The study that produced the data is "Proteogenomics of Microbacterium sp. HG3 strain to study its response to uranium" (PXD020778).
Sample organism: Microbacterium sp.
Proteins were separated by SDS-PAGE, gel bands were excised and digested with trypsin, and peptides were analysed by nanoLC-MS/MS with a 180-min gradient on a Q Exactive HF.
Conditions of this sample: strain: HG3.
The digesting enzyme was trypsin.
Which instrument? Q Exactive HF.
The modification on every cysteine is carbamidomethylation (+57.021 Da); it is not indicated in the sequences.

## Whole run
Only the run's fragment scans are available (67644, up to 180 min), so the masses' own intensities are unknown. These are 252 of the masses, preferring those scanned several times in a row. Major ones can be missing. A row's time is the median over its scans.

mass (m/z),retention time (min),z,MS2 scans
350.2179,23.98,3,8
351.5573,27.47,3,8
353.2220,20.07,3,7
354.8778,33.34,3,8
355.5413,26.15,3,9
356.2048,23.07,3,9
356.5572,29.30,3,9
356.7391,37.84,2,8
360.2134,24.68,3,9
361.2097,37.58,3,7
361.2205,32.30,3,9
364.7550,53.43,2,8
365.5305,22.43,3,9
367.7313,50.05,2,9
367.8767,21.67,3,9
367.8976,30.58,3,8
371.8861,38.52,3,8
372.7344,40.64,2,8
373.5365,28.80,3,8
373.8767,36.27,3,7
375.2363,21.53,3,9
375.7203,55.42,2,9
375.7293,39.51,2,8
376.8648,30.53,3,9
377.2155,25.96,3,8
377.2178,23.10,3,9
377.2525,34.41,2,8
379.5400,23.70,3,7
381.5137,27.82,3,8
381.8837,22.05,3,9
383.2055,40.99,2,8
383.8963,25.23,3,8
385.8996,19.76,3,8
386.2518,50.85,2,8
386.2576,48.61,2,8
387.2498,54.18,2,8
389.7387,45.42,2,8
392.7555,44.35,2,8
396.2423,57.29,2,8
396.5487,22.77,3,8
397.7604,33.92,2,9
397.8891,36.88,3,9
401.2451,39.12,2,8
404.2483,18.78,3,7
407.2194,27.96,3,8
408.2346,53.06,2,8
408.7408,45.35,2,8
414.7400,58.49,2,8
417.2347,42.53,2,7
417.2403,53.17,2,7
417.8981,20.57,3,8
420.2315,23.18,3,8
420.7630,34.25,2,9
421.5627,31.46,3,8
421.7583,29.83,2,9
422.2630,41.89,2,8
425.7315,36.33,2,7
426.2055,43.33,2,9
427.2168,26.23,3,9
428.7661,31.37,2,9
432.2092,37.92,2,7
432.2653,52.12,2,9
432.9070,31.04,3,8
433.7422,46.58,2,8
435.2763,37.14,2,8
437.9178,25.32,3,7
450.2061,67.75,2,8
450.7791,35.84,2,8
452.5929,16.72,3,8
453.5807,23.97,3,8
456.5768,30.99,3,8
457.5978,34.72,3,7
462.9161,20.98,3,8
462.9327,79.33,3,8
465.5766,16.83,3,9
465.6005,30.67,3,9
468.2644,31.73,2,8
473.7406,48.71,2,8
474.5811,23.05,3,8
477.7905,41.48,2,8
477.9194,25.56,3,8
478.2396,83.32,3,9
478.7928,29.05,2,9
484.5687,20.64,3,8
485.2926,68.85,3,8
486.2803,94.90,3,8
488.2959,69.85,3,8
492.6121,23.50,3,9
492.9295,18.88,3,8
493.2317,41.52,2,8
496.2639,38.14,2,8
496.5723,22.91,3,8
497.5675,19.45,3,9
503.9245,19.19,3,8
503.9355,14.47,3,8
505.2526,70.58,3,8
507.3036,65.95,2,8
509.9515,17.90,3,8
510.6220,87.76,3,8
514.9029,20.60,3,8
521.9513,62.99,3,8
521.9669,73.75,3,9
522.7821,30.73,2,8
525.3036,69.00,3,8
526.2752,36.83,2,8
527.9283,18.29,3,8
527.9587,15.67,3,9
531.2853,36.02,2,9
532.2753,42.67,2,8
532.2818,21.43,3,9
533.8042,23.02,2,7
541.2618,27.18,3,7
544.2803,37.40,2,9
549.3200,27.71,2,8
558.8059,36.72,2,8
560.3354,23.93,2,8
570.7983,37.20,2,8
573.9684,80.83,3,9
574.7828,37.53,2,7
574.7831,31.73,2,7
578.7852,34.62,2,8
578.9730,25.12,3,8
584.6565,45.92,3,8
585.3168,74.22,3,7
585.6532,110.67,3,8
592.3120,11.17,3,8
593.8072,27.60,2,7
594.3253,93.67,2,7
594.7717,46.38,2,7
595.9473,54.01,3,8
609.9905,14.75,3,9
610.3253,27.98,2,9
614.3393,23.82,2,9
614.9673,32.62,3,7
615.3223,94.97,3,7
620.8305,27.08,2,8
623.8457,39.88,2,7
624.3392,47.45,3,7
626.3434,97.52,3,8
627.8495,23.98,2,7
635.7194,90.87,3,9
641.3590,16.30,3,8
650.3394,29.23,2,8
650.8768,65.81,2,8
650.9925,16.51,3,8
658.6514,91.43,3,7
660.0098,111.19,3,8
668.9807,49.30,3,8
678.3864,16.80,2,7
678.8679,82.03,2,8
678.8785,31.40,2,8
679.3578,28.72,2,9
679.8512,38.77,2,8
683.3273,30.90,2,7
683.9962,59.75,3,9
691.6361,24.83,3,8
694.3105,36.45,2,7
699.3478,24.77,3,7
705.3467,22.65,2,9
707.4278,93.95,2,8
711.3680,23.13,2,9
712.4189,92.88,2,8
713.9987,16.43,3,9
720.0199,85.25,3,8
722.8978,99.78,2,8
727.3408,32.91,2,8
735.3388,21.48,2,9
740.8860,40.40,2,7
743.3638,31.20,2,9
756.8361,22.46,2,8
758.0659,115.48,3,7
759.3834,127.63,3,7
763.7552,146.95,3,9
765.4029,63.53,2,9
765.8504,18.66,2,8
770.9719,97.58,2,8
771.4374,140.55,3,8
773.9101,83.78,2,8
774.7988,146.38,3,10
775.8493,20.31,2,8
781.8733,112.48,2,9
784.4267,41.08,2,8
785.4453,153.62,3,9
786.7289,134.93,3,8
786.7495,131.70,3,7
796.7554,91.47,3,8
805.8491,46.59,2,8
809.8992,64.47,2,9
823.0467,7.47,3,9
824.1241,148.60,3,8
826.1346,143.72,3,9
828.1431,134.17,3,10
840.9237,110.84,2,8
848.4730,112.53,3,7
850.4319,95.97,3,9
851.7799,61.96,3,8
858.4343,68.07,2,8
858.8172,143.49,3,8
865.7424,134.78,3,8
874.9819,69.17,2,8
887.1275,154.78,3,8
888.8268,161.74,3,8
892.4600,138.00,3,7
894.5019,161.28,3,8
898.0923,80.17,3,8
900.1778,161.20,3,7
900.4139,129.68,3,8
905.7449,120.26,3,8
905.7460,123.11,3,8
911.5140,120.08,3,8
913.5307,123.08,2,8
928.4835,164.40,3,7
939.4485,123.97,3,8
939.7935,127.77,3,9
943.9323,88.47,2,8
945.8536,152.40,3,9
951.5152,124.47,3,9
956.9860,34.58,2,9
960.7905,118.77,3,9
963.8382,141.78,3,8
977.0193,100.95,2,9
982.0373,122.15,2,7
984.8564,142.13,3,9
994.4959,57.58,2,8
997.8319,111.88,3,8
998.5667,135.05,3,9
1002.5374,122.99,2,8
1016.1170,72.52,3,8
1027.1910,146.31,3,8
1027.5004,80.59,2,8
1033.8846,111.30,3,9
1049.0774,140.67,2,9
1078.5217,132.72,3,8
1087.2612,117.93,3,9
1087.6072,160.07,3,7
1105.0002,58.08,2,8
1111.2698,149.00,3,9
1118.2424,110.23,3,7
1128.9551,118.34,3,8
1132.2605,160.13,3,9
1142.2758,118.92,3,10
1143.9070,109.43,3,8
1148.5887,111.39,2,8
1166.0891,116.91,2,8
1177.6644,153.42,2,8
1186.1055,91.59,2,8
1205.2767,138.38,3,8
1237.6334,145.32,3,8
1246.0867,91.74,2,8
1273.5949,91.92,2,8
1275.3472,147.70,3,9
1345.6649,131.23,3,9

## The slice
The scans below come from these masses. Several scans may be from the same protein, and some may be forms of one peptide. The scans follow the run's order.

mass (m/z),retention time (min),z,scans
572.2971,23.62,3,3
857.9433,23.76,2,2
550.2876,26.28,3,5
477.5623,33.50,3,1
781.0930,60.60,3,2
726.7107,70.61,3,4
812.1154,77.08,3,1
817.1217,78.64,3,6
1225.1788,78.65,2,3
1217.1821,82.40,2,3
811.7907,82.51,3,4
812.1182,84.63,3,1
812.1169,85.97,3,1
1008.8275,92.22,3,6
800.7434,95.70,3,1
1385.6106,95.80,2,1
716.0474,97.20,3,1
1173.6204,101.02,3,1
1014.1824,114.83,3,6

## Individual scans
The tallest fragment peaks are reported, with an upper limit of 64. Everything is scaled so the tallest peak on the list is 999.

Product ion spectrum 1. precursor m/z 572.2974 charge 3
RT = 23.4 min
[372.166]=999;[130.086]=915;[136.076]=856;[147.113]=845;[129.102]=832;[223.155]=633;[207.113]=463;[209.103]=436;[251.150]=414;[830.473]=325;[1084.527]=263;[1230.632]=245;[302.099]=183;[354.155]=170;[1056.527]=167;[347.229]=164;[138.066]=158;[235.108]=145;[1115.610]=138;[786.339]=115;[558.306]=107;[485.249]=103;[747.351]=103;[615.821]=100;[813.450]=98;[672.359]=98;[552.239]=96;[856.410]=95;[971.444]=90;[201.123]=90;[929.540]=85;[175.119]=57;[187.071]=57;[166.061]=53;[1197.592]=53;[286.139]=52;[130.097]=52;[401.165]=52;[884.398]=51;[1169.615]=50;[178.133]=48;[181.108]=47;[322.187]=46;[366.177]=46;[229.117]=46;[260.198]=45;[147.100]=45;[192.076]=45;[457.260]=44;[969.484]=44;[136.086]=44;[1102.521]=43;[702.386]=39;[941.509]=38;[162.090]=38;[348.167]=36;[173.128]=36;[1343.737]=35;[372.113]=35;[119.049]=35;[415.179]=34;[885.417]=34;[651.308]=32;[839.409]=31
Ions assigned:
m/z 147.113: y1
m/z 260.198: y2
m/z 347.229: y3
m/z 830.473: y7
m/z 929.540: y8
m/z 1115.610: y10
m/z 558.306: y10++
m/z 1230.632: y11
m/z 615.821: y11++
m/z 672.359: y12++
m/z 235.108: b2
m/z 372.166: b3
m/z 485.249: b4
m/z 786.339: b7
m/z 885.417: b8
m/z 129.102: y1-H2O
m/z 130.086: y1-NH3
m/z 813.450: y7-NH3
m/z 354.155: b3-H2O
m/z 207.113: a2
m/z 173.128: internal-SL-CO
m/z 181.108: internal-AH-CO
m/z 187.071: internal-GE
m/z 201.123: internal-SL
m/z 209.103: internal-AH
m/z 223.155: internal-HI-CO
m/z 229.117: internal-ID
m/z 251.150: internal-HI
m/z 286.139: internal-IDG
m/z 302.099: internal-DGE
m/z 322.187: internal-AHI
m/z 366.177: internal-HID
m/z 401.165: internal-DGEV
m/z 415.179: internal-IDGE
m/z 136.076: immonium Y
Putative IDs:
  YAHIDGEVPRTESLK (99%)

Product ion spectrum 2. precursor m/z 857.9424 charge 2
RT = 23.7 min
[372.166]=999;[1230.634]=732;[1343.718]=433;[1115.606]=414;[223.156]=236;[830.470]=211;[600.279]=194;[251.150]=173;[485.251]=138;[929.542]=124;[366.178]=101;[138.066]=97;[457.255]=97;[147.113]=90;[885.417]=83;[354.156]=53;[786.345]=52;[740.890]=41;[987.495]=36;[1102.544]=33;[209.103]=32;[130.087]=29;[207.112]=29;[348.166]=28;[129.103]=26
Same neutral mass as scan 1, at another charge and at about the same time. Recurring here: that scan's b4, b7, b8, y1, y7, y8, y10 and y11.
Ions assigned:
m/z 147.113: y1
m/z 830.470: y7
m/z 929.542: y8
m/z 1115.606: y10
m/z 1230.634: y11
m/z 1343.718: y12
m/z 740.890: y13++
m/z 372.166: b3
m/z 485.251: b4
m/z 600.279: b5
m/z 786.345: b7
m/z 885.417: b8
m/z 129.103: y1-H2O
m/z 130.087: y1-NH3
m/z 354.156: b3-H2O
m/z 207.112: a2
m/z 457.255: a4
m/z 209.103: internal-AH
m/z 223.156: internal-HI-CO
m/z 251.150: internal-HI
m/z 366.178: internal-HID
Putative IDs:
  YAHIDGEVPRTESLK (99%)

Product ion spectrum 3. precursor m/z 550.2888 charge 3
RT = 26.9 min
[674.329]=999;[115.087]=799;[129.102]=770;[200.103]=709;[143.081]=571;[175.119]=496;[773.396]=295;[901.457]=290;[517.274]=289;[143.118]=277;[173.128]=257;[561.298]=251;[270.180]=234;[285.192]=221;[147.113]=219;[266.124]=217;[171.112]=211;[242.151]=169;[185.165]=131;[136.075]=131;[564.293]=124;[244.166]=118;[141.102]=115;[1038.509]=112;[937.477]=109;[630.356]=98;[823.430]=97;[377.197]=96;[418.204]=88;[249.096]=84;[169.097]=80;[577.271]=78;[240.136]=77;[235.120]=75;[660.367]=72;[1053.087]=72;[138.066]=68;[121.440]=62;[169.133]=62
Ions assigned:
m/z 175.119: y1
m/z 377.197: y3
m/z 577.271: y5
m/z 674.329: y6
m/z 773.396: y7
m/z 901.457: y8
m/z 1038.509: y9
m/z 143.081: b2
m/z 200.103: b3
m/z 115.087: a2
m/z 141.102: internal-PA-CO
m/z 143.118: internal-GL-CO
m/z 169.097: internal-PA
m/z 171.112: internal-GL
m/z 242.151: internal-AGL
m/z 266.124: internal-QH
m/z 270.180: internal-GLV
Putative IDs:
  AAGLVAQHQVPAEAMR (99%)

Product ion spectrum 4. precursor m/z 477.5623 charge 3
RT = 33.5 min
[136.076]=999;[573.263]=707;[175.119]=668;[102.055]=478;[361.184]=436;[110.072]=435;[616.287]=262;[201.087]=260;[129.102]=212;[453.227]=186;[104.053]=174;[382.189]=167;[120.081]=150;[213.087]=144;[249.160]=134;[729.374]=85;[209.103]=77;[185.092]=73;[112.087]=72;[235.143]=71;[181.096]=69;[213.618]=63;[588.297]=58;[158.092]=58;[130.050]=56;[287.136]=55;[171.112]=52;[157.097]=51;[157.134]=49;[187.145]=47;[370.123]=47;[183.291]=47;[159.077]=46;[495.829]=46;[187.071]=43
Ions assigned:
m/z 175.119: y1
m/z 361.184: y3
m/z 181.096: y3++
m/z 573.263: y5
m/z 287.136: y5++
m/z 382.189: b3
m/z 453.227: b4
m/z 616.287: b5
m/z 729.374: b6
m/z 158.092: y1-NH3
m/z 588.297: a5
m/z 159.077: internal-DA-CO
m/z 185.092: internal-PD-CO
m/z 187.071: internal-DA
m/z 209.103: internal-HA
m/z 213.087: internal-PD
m/z 102.055: immonium E
m/z 104.053: immonium M
m/z 110.072: immonium H
m/z 112.087: immonium R-NH3
m/z 136.076: immonium Y
Putative IDs:
  MLHAYLEPDADR (99%)

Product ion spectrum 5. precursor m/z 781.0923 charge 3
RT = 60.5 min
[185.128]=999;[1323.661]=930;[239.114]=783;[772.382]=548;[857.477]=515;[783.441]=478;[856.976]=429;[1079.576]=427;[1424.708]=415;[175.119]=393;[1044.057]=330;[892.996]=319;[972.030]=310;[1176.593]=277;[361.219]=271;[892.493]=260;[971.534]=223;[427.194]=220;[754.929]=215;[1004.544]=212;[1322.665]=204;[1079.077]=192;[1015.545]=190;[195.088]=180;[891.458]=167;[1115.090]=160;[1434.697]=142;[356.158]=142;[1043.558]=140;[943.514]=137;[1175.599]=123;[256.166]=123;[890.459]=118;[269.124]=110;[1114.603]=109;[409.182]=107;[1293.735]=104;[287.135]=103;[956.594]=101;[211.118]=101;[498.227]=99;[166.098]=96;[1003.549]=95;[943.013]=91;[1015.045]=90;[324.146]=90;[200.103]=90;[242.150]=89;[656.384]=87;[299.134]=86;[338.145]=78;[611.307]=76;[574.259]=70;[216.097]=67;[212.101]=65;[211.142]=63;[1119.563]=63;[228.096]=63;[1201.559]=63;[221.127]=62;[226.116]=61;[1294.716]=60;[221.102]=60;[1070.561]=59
Ions assigned:
m/z 175.119: y1
m/z 956.594: y8
m/z 754.929: y13++
m/z 783.441: y14++
m/z 856.976: y15++
m/z 892.493: y16++
m/z 943.013: y17++
m/z 971.534: y18++
m/z 1015.045: y19++
m/z 1043.558: y20++
m/z 1079.077: y21++
m/z 1114.603: y22++
m/z 185.128: b2
m/z 256.166: b3
m/z 1293.735: y11-NH3
m/z 1070.561: y21-NH3++
m/z 200.103: internal-AAG
m/z 216.097: internal-AGS
m/z 287.135: internal-AAGS
m/z 857.477: y15++ isotope
m/z 892.996: y16++ isotope
m/z 943.514: y17++ isotope
m/z 972.030: y18++ isotope
m/z 1015.545: y19++ isotope
m/z 1044.057: y20++ isotope
m/z 1079.576: y21++ isotope
Putative IDs:
  IAAGSGTAFGPTPQEQTVLALRR (99%)

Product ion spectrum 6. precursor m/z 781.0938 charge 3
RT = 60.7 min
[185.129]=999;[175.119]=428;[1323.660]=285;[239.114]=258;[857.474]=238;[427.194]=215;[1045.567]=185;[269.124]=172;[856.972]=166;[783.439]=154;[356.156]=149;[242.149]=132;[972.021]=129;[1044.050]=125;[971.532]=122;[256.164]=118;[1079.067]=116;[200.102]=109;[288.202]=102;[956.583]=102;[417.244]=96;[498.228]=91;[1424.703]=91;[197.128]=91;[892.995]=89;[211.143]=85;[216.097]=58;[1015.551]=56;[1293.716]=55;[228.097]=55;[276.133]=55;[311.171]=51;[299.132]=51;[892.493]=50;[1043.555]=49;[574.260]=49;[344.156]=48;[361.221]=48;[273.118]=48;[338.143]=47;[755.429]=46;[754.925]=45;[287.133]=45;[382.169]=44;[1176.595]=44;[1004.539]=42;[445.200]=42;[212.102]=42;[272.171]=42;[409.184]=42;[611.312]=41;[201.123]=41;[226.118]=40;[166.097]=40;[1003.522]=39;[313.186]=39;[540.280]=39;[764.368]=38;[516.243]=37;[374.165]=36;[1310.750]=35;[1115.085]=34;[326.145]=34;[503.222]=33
The same precursor as scan 5 and at about the same time. Recurring here: that scan's y8, y13++, y14++, y15++, y16++, y18++, y20++ and y21++.
Ions assigned:
m/z 175.119: y1
m/z 956.583: y8
m/z 1310.750: y11
m/z 754.925: y13++
m/z 783.439: y14++
m/z 856.972: y15++
m/z 892.493: y16++
m/z 971.532: y18++
m/z 1043.555: y20++
m/z 1079.067: y21++
m/z 185.129: b2
m/z 256.164: b3
m/z 313.186: b4
m/z 1293.716: y11-NH3
m/z 540.280: b7-H2O
m/z 611.312: b8-H2O
m/z 200.102: internal-AAG
m/z 216.097: internal-AGS
m/z 273.118: internal-AGSG
m/z 276.133: internal-AFG
m/z 287.133: internal-AAGS
m/z 755.429: y13++ isotope
m/z 857.474: y15++ isotope
m/z 892.995: y16++ isotope
Putative IDs:
  IAAGSGTAFGPTPQEQTVLALRR (99%)

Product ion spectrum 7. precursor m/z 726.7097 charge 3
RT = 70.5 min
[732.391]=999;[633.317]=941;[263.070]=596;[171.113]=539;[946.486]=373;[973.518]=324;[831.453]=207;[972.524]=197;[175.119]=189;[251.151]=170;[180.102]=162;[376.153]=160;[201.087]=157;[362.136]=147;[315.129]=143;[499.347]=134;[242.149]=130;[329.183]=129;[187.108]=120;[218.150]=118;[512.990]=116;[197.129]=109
Ions assigned:
m/z 218.150: y2
m/z 633.317: y6
m/z 732.391: y7
m/z 831.453: y8
m/z 946.486: y9
m/z 171.113: b2
m/z 242.149: b3
m/z 972.524: b10
m/z 329.183: y3-NH3
m/z 201.087: internal-AE
m/z 263.070: internal-M(ox)D
m/z 315.129: internal-ADQ
m/z 362.136: internal-M(ox)DV
m/z 376.153: internal-IM(ox)D
Putative IDs:
  GLAEM(ox)LKGGVIM(ox)DVVTADQAK (90%)

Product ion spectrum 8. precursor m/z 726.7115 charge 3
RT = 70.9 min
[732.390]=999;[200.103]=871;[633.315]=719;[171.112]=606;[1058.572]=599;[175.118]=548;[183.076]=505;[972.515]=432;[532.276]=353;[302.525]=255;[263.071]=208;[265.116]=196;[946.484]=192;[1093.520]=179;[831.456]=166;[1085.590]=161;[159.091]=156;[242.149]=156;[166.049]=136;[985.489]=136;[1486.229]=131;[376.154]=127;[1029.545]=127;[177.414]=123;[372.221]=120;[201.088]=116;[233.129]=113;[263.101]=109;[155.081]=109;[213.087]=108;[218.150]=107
Same precursor as scan 7 and at about the same time. The peaks in common include scan 7's b2, b3, b10, y2, y6, y7, y8 and y9.
Ions assigned:
m/z 218.150: y2
m/z 532.276: y5
m/z 633.315: y6
m/z 732.390: y7
m/z 831.456: y8
m/z 946.484: y9
m/z 1093.520: y10
m/z 171.112: b2
m/z 242.149: b3
m/z 972.515: b10
m/z 1085.590: b11
m/z 183.076: internal-AE-H2O
m/z 200.103: internal-QA
m/z 201.088: internal-AE
m/z 263.071: internal-M(ox)D
m/z 376.154: internal-IM(ox)D
Putative IDs:
  GLAEM(ox)LKGGVIM(ox)DVVTADQAK (99%)

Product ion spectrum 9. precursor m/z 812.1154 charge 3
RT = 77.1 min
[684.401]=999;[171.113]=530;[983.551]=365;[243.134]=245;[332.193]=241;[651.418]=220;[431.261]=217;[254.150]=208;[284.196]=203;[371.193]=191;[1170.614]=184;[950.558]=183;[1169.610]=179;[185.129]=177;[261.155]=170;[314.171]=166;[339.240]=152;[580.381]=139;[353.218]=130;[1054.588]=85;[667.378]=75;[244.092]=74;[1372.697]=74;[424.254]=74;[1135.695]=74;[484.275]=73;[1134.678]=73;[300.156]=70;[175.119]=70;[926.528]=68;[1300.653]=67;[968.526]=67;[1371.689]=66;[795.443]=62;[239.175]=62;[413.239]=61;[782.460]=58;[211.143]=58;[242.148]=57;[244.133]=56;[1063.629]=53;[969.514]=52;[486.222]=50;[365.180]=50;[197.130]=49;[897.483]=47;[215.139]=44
Ions assigned:
m/z 261.155: y2
m/z 332.193: y3
m/z 431.261: y4
m/z 684.401: y7
m/z 926.528: y9
m/z 983.551: y10
m/z 1054.588: y11
m/z 1169.610: y12
m/z 1300.653: y13
m/z 1371.689: y14
m/z 171.113: b2
m/z 284.196: b3
m/z 413.239: b4
m/z 484.275: b5
m/z 950.558: b9
m/z 1134.678: b11
m/z 667.378: y7-NH3
m/z 185.129: internal-AI
m/z 211.143: internal-PL
m/z 215.139: internal-IE-CO
m/z 242.148: internal-QI
m/z 243.134: internal-IE
m/z 244.092: internal-N(deam)AG
m/z 254.150: internal-PGV
m/z 300.156: internal-GLE
m/z 314.171: internal-AIE
m/z 339.240: internal-PLK
m/z 353.218: internal-PGVV
m/z 371.193: internal-AGLE
m/z 424.254: internal-PGVVA
m/z 580.381: internal-PLKQI
m/z 651.418: internal-PLKQIA
m/z 1170.614: y12 isotope
m/z 1372.697: y14 isotope
Putative IDs:
  VAIEAPLKQIAMN(deam)AGLEPGVVANK (99%)

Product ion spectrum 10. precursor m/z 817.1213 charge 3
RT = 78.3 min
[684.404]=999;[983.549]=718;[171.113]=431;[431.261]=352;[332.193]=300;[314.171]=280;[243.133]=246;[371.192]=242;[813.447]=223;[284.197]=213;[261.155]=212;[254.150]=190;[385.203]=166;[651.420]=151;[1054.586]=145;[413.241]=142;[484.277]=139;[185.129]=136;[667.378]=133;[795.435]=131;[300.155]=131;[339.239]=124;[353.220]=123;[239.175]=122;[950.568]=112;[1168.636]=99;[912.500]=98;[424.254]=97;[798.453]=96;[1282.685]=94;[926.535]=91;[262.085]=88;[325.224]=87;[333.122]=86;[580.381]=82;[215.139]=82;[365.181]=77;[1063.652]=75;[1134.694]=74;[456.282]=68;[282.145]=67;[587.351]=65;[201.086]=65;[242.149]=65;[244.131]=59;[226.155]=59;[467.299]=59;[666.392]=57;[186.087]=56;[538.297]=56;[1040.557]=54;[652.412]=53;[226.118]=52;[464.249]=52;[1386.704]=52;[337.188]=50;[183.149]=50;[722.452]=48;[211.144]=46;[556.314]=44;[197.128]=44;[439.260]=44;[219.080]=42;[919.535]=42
Relative to scan 9, the neutral mass is about 15.02 Da heavier. Shared peaks include that scan's b11, y2, y3, y4, y7, y9, y10 and y11. Moved by the same mass: scan 9's y14 to 1386.704.
Ions assigned:
m/z 261.155: y2
m/z 332.193: y3
m/z 431.261: y4
m/z 587.351: y6
m/z 684.404: y7
m/z 813.447: y8
m/z 926.535: y9
m/z 983.549: y10
m/z 1054.586: y11
m/z 1168.636: y12
m/z 1386.704: y14
m/z 171.113: b2
m/z 284.197: b3
m/z 413.241: b4
m/z 484.277: b5
m/z 950.568: b9
m/z 1063.652: b10
m/z 1134.694: b11
m/z 244.131: y2-NH3
m/z 667.378: y7-NH3
m/z 795.435: y8-H2O
m/z 456.282: a5
m/z 183.149: internal-PL-CO
m/z 185.129: internal-AI
m/z 186.087: internal-NA
m/z 201.086: internal-EA
m/z 211.144: internal-PL
m/z 215.139: internal-IE-CO
m/z 219.080: internal-AM(ox)
m/z 242.149: internal-QI
m/z 243.133: internal-IE
m/z 254.150: internal-PGV
m/z 262.085: internal-M(ox)N
m/z 282.145: internal-GLE-H2O
m/z 300.155: internal-GLE
m/z 314.171: internal-AIE
m/z 333.122: internal-AM(ox)N
m/z 339.239: internal-PLK
m/z 353.220: internal-PGVV
m/z 371.192: internal-AGLE
m/z 424.254: internal-PGVVA
m/z 467.299: internal-PLKQ
m/z 538.297: internal-PGVVAN
m/z 580.381: internal-PLKQI
m/z 651.420: internal-PLKQIA
Putative IDs:
  VAIEAPLKQIAM(ox)NAGLEPGVVANK (99%)

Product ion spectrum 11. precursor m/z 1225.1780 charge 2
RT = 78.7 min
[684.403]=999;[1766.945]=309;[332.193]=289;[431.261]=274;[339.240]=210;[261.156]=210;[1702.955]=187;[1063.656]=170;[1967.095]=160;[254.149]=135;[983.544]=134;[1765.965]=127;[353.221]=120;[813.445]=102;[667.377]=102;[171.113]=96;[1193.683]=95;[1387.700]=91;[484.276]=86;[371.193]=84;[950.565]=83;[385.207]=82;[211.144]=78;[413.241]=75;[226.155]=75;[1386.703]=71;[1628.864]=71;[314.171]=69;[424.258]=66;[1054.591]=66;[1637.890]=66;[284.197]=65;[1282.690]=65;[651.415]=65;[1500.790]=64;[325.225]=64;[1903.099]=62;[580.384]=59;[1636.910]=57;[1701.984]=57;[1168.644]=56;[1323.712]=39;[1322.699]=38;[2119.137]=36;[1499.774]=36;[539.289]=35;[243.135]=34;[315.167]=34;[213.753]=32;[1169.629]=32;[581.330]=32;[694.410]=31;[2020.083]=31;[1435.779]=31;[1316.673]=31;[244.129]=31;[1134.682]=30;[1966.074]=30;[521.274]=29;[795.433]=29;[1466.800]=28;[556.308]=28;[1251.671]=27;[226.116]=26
Same neutral mass as scan 10, at another charge and at about the same time. Shared peaks include scan 10's y3, y4, y7, y8, y10, y11, y12 and y14.
Ions assigned:
m/z 261.156: y2
m/z 332.193: y3
m/z 431.261: y4
m/z 684.403: y7
m/z 813.445: y8
m/z 983.544: y10
m/z 1054.591: y11
m/z 1168.644: y12
m/z 1386.703: y14
m/z 1499.774: y15
m/z 1966.074: y19
m/z 171.113: b2
m/z 284.197: b3
m/z 413.241: b4
m/z 484.276: b5
m/z 581.330: b6
m/z 694.410: b7
m/z 950.565: b9
m/z 1063.656: b10
m/z 1134.682: b11
m/z 1466.800: b14
m/z 1636.910: b16
m/z 1765.965: b17
m/z 244.129: y2-NH3
m/z 315.167: y3-NH3
m/z 667.377: y7-NH3
m/z 795.433: y8-H2O
m/z 1251.671: y13-CH4SO
m/z 1322.699: y14-CH4SO
m/z 2020.083: y20-NH3
m/z 211.144: internal-PL
m/z 243.135: internal-IE
m/z 254.149: internal-PGV
m/z 314.171: internal-AIE
m/z 339.240: internal-PLK
m/z 353.221: internal-PGVV
m/z 371.193: internal-AGLE
m/z 385.207: internal-AIEA
m/z 424.258: internal-PGVVA
m/z 580.384: internal-PLKQI
m/z 651.415: internal-PLKQIA
m/z 1323.712: y14-CH4SO isotope
m/z 1387.700: y14 isotope
m/z 1500.790: y15 isotope
Putative IDs:
  VAIEAPLKQIAM(ox)NAGLEPGVVANK (99%)

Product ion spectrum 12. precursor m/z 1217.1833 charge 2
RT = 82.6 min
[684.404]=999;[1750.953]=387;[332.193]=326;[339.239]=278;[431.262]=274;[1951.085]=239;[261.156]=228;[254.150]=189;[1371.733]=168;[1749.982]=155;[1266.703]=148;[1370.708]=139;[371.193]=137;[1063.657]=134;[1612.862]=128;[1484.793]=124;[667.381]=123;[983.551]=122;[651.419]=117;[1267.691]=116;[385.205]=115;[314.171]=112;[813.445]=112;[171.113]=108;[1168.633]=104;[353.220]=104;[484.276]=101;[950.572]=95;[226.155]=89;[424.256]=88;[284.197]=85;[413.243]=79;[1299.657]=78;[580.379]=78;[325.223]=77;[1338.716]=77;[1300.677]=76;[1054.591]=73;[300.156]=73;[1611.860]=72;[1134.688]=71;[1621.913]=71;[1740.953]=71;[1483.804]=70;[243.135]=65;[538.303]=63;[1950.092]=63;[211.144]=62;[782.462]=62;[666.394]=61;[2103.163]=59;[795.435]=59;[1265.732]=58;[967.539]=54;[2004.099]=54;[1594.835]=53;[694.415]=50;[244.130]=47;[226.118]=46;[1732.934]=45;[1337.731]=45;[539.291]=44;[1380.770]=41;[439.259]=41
Against scan 9, the neutral mass is about 0.97 Da lighter. Shared peaks include that scan's b9, b11, y2, y3, y4, y7, y10 and y11. Shifted by that mass: scan 9's y12 to 1168.633, y14 to 1370.708.
Ions assigned:
m/z 261.156: y2
m/z 332.193: y3
m/z 431.262: y4
m/z 684.404: y7
m/z 813.445: y8
m/z 983.551: y10
m/z 1054.591: y11
m/z 1168.633: y12
m/z 1370.708: y14
m/z 1483.804: y15
m/z 1611.860: y16
m/z 1950.092: y19
m/z 171.113: b2
m/z 284.197: b3
m/z 413.243: b4
m/z 484.276: b5
m/z 694.415: b7
m/z 950.572: b9
m/z 1063.657: b10
m/z 1134.688: b11
m/z 1265.732: b12
m/z 244.130: y2-NH3
m/z 667.381: y7-NH3
m/z 795.435: y8-H2O
m/z 1594.835: y16-NH3
m/z 2004.099: y20-NH3
m/z 1732.934: b17-NH3
m/z 211.144: internal-PL
m/z 243.135: internal-IE
m/z 254.150: internal-PGV
m/z 300.156: internal-GLE
m/z 314.171: internal-AIE
m/z 339.239: internal-PLK
m/z 353.220: internal-PGVV
m/z 371.193: internal-AGLE
m/z 424.256: internal-PGVVA
m/z 538.303: internal-PGVVAN
m/z 580.379: internal-PLKQI
m/z 651.419: internal-PLKQIA
m/z 1612.862: y16 isotope
Putative IDs:
  VAIEAPLKQIAMNAGLEPGVVANK (99%)

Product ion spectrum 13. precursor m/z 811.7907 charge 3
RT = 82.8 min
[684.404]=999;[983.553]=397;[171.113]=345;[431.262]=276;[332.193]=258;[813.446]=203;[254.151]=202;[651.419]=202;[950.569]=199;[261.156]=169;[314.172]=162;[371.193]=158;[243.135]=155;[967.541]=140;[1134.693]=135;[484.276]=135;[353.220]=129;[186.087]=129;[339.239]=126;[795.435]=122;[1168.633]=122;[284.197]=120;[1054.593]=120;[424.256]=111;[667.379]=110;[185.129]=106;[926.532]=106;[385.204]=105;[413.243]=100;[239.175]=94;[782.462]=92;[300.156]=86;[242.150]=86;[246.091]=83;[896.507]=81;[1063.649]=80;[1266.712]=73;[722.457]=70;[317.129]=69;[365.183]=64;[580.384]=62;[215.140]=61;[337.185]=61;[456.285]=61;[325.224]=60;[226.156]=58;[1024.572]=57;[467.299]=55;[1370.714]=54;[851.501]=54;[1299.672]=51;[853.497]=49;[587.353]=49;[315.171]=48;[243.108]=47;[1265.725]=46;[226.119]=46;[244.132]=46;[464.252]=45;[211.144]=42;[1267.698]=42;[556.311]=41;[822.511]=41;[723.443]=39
Same neutral mass as scan 12, in a different charge state and at about the same time. Shared peaks include that scan's y3, y4, y7, y8, y10, y11, y12 and y14.
Ions assigned:
m/z 261.156: y2
m/z 332.193: y3
m/z 431.262: y4
m/z 587.353: y6
m/z 684.404: y7
m/z 813.446: y8
m/z 926.532: y9
m/z 983.553: y10
m/z 1054.593: y11
m/z 1168.633: y12
m/z 1299.672: y13
m/z 1370.714: y14
m/z 171.113: b2
m/z 284.197: b3
m/z 413.243: b4
m/z 484.276: b5
m/z 822.511: b8
m/z 950.569: b9
m/z 1063.649: b10
m/z 1134.693: b11
m/z 1265.725: b12
m/z 244.132: y2-NH3
m/z 667.379: y7-NH3
m/z 795.435: y8-H2O
m/z 456.285: a5
m/z 185.129: internal-AI
m/z 186.087: internal-NA
m/z 211.144: internal-PL
m/z 215.140: internal-IE-CO
m/z 242.150: internal-QI
m/z 243.108: internal-NAG
m/z 243.135: internal-IE
m/z 246.091: internal-MN
m/z 254.151: internal-PGV
m/z 300.156: internal-GLE
m/z 314.172: internal-AIE
m/z 317.129: internal-AMN
m/z 339.239: internal-PLK
m/z 353.220: internal-PGVV
m/z 371.193: internal-AGLE
m/z 424.256: internal-PGVVA
m/z 467.299: internal-PLKQ
m/z 580.384: internal-PLKQI
m/z 651.419: internal-PLKQIA
Putative IDs:
  VAIEAPLKQIAMNAGLEPGVVANK (99%)

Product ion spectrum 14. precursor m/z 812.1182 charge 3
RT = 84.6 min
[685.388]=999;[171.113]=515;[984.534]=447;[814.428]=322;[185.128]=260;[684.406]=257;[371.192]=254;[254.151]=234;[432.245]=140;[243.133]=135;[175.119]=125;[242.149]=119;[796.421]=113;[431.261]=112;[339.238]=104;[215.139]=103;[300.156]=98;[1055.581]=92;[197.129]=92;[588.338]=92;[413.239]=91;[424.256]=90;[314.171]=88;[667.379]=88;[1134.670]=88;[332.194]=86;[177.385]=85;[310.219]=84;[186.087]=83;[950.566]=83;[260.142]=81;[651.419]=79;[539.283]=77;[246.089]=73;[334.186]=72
The same precursor as scan 9, but 8 min later. A modification may sit on another residue here, which would move the fragments between the two sites. Recurring here: that scan's b2, b4 and b9.
Ions assigned:
m/z 432.245: y4
m/z 588.338: y6
m/z 685.388: y7
m/z 814.428: y8
m/z 984.534: y10
m/z 1055.581: y11
m/z 171.113: b2
m/z 413.239: b4
m/z 950.566: b9
m/z 796.421: y8-H2O
m/z 185.128: internal-AI
m/z 186.087: internal-NA
m/z 215.139: internal-IE-CO
m/z 242.149: internal-QI
m/z 243.133: internal-IE
m/z 246.089: internal-MN
m/z 254.151: internal-PGV
m/z 300.156: internal-GLE
m/z 314.171: internal-AIE
m/z 339.238: internal-PLK
m/z 371.192: internal-AGLE
m/z 424.256: internal-PGVVA
m/z 539.283: internal-PGVVAN(deam)
m/z 651.419: internal-PLKQIA
Putative IDs:
  VAIEAPLKQIAMNAGLEPGVVAN(deam)K (60%)

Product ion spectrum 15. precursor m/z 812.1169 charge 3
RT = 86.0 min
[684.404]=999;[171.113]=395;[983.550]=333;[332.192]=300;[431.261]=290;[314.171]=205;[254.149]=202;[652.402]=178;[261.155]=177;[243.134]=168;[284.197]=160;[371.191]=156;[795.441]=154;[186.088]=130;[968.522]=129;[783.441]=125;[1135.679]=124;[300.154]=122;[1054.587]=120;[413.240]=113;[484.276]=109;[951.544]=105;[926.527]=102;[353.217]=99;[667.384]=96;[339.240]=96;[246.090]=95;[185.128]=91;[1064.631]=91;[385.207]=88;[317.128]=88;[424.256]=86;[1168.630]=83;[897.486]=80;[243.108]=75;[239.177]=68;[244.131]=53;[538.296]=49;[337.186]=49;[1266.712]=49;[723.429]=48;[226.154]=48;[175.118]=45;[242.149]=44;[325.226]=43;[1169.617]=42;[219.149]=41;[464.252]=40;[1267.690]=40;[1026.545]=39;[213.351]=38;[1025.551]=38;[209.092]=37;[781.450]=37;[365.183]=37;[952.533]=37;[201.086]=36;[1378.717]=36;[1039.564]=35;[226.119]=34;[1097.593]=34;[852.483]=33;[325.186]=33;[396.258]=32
Same precursor as scan 9, but 9 min later. A modification may sit on another residue here, which would move the fragments between the two sites. Shared peaks include that scan's b5, y2, y3, y4, y7, y9, y10 and y11.
Ions assigned:
m/z 261.155: y2
m/z 332.192: y3
m/z 431.261: y4
m/z 684.404: y7
m/z 926.527: y9
m/z 983.550: y10
m/z 1054.587: y11
m/z 1168.630: y12
m/z 171.113: b2
m/z 284.197: b3
m/z 413.240: b4
m/z 484.276: b5
m/z 951.544: b9
m/z 1064.631: b10
m/z 1135.679: b11
m/z 1266.712: b12
m/z 244.131: y2-NH3
m/z 795.441: y8-H2O
m/z 185.128: internal-AI
m/z 186.088: internal-NA
m/z 201.086: internal-EA
m/z 242.149: internal-AGL
m/z 243.108: internal-NAG
m/z 243.134: internal-IE
m/z 246.090: internal-MN
m/z 254.149: internal-PGV
m/z 300.154: internal-GLE
m/z 314.171: internal-AIE
m/z 317.128: internal-AMN
m/z 339.240: internal-PLK
m/z 353.217: internal-PGVV
m/z 371.191: internal-AGLE
m/z 385.207: internal-AIEA
m/z 424.256: internal-PGVVA
m/z 538.296: internal-PGVVAN
m/z 652.402: internal-PLKQ(deam)IA
Putative IDs:
  VAIEAPLKQ(deam)IAMNAGLEPGVVANK (90%)

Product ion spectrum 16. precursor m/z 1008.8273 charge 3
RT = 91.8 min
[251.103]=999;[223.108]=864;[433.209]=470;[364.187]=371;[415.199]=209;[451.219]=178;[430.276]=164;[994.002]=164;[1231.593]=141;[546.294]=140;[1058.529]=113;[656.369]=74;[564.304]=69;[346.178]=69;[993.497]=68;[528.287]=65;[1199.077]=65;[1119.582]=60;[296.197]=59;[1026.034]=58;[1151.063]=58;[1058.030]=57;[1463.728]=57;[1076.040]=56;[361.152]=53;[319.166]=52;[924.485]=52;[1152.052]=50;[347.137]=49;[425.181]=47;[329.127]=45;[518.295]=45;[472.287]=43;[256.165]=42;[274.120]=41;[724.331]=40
Ions assigned:
m/z 430.276: y4
m/z 656.369: y6
m/z 993.497: y18++
m/z 1058.030: y19++
m/z 1151.063: y21++
m/z 251.103: b2
m/z 364.187: b3
m/z 451.219: b4
m/z 564.304: b5
m/z 724.331: b6
m/z 924.485: y8-NH3
m/z 346.178: b3-H2O
m/z 433.209: b4-H2O
m/z 546.294: b5-H2O
m/z 223.108: a2
m/z 256.165: internal-ALA
m/z 274.120: internal-LC
m/z 329.127: internal-CSV-H2O
m/z 347.137: internal-CSV
m/z 361.152: internal-SLC
m/z 1058.529: y19++ isotope
Putative IDs:
  SYLSLCSVEGGM(ox)EIEELAVERPEALAR (90%)
Protein: Succinate--CoA ligase [ADP-forming] subunit beta (sucC, A0AAD3X1V0, Microbacterium maritypicum)

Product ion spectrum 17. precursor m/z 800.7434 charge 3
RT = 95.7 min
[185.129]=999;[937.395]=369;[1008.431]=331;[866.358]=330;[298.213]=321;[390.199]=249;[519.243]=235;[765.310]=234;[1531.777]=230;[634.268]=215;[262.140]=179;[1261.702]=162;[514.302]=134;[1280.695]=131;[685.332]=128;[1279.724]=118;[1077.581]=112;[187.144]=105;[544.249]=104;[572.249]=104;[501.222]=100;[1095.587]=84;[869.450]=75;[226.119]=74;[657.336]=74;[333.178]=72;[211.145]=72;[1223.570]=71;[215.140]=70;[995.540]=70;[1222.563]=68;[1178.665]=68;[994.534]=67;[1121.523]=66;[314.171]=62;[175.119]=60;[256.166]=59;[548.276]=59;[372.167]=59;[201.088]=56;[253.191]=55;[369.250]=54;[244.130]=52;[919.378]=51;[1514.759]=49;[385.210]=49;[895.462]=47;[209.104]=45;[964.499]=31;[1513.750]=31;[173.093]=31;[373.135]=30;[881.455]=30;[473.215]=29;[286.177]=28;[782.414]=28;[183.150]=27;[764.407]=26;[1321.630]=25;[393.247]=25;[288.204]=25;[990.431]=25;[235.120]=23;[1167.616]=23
Ions assigned:
m/z 262.140: y2
m/z 333.178: y3
m/z 390.199: y4
m/z 519.243: y5
m/z 634.268: y6
m/z 765.310: y7
m/z 866.358: y8
m/z 937.395: y9
m/z 1008.431: y10
m/z 1121.523: y11
m/z 1222.563: y12
m/z 1321.630: y13
m/z 1531.777: y15
m/z 185.129: b2
m/z 298.213: b3
m/z 369.250: b4
m/z 869.450: b8
m/z 1178.665: b11
m/z 244.130: y2-H2O
m/z 919.378: y9-H2O
m/z 990.431: y10-H2O
m/z 1513.750: y15-H2O
m/z 1514.759: y15-NH3
m/z 1261.702: b12-H2O
m/z 173.093: internal-AT
m/z 183.150: internal-PL-CO
m/z 187.144: internal-TL-CO
m/z 201.088: internal-AE
m/z 209.104: internal-AH
m/z 211.145: internal-PL
m/z 215.140: internal-TL
m/z 235.120: internal-HP
m/z 256.166: internal-LAA
m/z 286.177: internal-TLA
m/z 314.171: internal-LAE
m/z 372.167: internal-YAH
m/z 373.135: internal-DEGA
m/z 1223.570: y12 isotope
Putative IDs:
  AILAEYAHPLVTLAATMDEGADK (99%)
Protein: Succinate--CoA ligase [ADP-forming] subunit beta (sucC, A0AAD3X1V0, Microbacterium maritypicum)

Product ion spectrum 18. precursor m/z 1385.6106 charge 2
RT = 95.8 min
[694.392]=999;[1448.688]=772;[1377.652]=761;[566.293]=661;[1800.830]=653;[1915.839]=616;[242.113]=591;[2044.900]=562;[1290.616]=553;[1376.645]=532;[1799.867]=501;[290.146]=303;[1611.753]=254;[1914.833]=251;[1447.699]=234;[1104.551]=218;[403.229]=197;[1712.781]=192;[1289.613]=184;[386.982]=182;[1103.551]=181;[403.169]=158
Ions assigned:
m/z 290.146: y2
m/z 403.229: y3
m/z 566.293: y4
m/z 694.392: y5
m/z 1103.551: y8
m/z 1289.613: y10
m/z 1376.645: y11
m/z 1447.699: y12
m/z 242.113: b3-H2O
m/z 1104.551: y8 isotope
m/z 1290.616: y10 isotope
m/z 1377.652: y11 isotope
Putative IDs:
  GTTFDGFEDSTYASGEFFDKYIDR picked at isotope +2 (90%)

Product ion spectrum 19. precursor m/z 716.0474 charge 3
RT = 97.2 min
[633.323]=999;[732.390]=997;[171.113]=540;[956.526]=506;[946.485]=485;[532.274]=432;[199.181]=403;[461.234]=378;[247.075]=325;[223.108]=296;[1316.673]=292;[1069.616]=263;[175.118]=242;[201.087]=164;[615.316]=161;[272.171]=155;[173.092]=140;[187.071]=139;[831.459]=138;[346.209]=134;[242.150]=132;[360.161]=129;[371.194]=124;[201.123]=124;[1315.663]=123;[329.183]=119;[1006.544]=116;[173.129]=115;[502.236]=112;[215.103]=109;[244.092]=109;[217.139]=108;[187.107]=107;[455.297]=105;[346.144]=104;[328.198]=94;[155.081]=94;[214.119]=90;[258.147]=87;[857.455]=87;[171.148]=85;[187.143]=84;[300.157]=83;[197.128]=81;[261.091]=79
Compared with scan 7, this peptide measures about 31.99 Da lighter. The peaks in common include scan 7's b2, b3, y6, y7, y8 and y9.
Ions assigned:
m/z 346.209: y3
m/z 461.234: y4
m/z 532.274: y5
m/z 633.323: y6
m/z 732.390: y7
m/z 831.459: y8
m/z 946.485: y9
m/z 171.113: b2
m/z 242.150: b3
m/z 371.194: b4
m/z 502.236: b5
m/z 615.316: b6
m/z 857.455: b9
m/z 956.526: b10
m/z 1069.616: b11
m/z 1315.663: b13
m/z 201.123: y2-NH3
m/z 328.198: y3-H2O
m/z 329.183: y3-NH3
m/z 155.081: internal-TA-H2O
m/z 173.092: internal-TA
m/z 187.071: internal-AD
m/z 187.107: internal-DV-CO
m/z 201.087: internal-AE
m/z 214.119: internal-GGV
m/z 215.103: internal-DV
m/z 244.092: internal-DQ
m/z 247.075: internal-MD
m/z 261.091: internal-EM
m/z 346.144: internal-MDV
m/z 360.161: internal-IMD
Putative IDs:
  GLAEMLKGGVIMDVVTADQAK (99%)

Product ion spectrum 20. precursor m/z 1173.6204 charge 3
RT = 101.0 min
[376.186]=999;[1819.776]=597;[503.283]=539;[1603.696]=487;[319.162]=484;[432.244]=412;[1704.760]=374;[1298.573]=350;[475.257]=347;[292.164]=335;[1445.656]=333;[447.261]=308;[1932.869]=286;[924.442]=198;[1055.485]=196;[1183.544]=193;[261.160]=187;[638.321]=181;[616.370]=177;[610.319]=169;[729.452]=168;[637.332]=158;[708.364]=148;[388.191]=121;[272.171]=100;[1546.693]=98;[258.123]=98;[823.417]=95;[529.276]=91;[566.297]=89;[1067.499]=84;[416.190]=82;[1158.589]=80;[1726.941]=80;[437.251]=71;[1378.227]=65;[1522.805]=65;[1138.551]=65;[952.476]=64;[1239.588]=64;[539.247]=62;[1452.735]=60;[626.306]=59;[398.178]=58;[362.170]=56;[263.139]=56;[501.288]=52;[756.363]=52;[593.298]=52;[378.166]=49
Ions assigned:
m/z 319.162: y3
m/z 432.244: y4
m/z 503.283: y5
m/z 616.370: y6
m/z 729.452: y7
m/z 1522.805: y28++
m/z 261.160: b2
m/z 376.186: b3
m/z 475.257: b4
m/z 638.321: b5
m/z 952.476: b8
m/z 1067.499: b9
m/z 1138.551: b10
m/z 1239.588: b11
m/z 447.261: a4
m/z 362.170: internal-FDV
m/z 378.166: internal-DVY
Putative IDs:
  LFDVYKGEDATLVEVNPLVRTEEGDIIALDGK (90%)
Protein: Succinate--CoA ligase [ADP-forming] subunit beta (sucC, A0AAD3X1V0, Microbacterium maritypicum)
Likely co-fragmented peptide: GTAWLDTGTFDQMTDAAEYVR/2 at m/z 1174.53, with b4 416.190, y3 437.251, b5 529.276, y4 566.297, y5 637.332, y6 708.364, y8 924.442, y9 1055.485, y10 1183.544, y11 1298.573, y13 1546.693, y15 1704.760, y16 1819.776, y17 1932.869

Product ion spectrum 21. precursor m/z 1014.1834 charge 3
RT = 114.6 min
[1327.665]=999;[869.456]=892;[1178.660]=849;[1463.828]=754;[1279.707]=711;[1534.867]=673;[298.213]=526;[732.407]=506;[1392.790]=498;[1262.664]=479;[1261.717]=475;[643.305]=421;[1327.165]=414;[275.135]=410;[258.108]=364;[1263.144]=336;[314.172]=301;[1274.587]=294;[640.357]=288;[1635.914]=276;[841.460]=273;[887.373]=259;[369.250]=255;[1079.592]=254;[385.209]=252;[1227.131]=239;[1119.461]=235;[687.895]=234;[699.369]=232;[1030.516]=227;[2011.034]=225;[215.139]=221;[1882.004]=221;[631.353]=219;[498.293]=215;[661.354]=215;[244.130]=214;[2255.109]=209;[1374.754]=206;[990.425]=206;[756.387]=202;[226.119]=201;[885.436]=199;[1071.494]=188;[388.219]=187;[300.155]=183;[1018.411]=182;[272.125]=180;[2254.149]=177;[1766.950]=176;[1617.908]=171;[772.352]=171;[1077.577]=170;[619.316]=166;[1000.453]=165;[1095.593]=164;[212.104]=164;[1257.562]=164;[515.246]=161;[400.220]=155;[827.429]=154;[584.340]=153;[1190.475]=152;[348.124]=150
Against scan 17, the neutral mass is about 640.32 Da heavier. The peaks in common include scan 17's b3, b4, b8 and b11. Moved by the same mass: scan 17's y4 to 1030.516 (y11 here), y6 to 1274.587 (y13 here).
Ions assigned:
m/z 275.135: y3
m/z 388.219: y4
m/z 1030.516: y11
m/z 1274.587: y13
m/z 298.213: b3
m/z 369.250: b4
m/z 498.293: b5
m/z 661.354: b6
m/z 869.456: b8
m/z 1079.592: b10
m/z 1178.660: b11
m/z 1279.707: b12
m/z 640.357: b12++
m/z 1392.790: b13
m/z 1463.828: b14
m/z 1534.867: b15
m/z 1635.914: b16
m/z 1766.950: b17
m/z 2011.034: b19
m/z 1227.131: b24++
m/z 1327.165: b26++
m/z 258.108: y3-NH3
m/z 885.436: y9-NH3
m/z 1257.562: y13-NH3
m/z 631.353: b12-H2O++
m/z 687.895: b13-H2O++
m/z 1617.908: b16-H2O
m/z 841.460: a8
m/z 215.139: internal-TL
m/z 244.130: internal-DK
m/z 272.125: internal-AAE
m/z 314.172: internal-LAE
m/z 348.124: internal-TMD
m/z 385.209: internal-AAEL
m/z 400.220: internal-KAAE
m/z 1327.665: b26++ isotope
Putative IDs:
  AILAEYAHPLVTLAATMDEGADKAAELANA (99%)
Protein: Succinate--CoA ligase [ADP-forming] subunit beta (sucC, A0AAD3X1V0, Microbacterium maritypicum)

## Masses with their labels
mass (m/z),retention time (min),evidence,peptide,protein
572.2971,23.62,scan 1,YAHIDGEVPRTESLK,-
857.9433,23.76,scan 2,YAHIDGEVPRTESLK,-
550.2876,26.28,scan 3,AAGLVAQHQVPAEAMR,-
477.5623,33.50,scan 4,MLHAYLEPDADR,-
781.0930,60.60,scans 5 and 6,IAAGSGTAFGPTPQEQTVLALRR,-
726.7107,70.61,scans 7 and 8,GLAEM(ox)LKGGVIM(ox)DVVTADQAK,-
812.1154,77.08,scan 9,VAIEAPLKQIAMN(deam)AGLEPGVVANK,-
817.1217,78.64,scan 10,VAIEAPLKQIAM(ox)NAGLEPGVVANK,-
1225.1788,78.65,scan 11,VAIEAPLKQIAM(ox)NAGLEPGVVANK,-
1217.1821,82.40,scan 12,VAIEAPLKQIAMNAGLEPGVVANK,-
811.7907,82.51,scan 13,VAIEAPLKQIAMNAGLEPGVVANK,-
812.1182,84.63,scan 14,VAIEAPLKQIAMNAGLEPGVVAN(deam)K (uncertain),-
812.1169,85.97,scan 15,VAIEAPLKQ(deam)IAMNAGLEPGVVANK,-
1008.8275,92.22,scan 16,SYLSLCSVEGGM(ox)EIEELAVERPEALAR,sucC
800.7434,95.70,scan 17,AILAEYAHPLVTLAATMDEGADK,sucC
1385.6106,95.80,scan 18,GTTFDGFEDSTYASGEFFDKYIDR picked at isotope +2,-
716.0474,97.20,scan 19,GLAEMLKGGVIMDVVTADQAK,-
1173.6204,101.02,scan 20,LFDVYKGEDATLVEVNPLVRTEEGDIIALDGK,sucC
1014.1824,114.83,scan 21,AILAEYAHPLVTLAATMDEGADKAAELANA,sucC

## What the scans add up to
- Scans 16, 17, 20 and 21: 4 peptides of Succinate--CoA ligase [ADP-forming] subunit beta (sucC, A0AAD3X1V0, Microbacterium maritypicum). These scans cover residues 112-138, 176-207 and 359-388 of its 388 residues.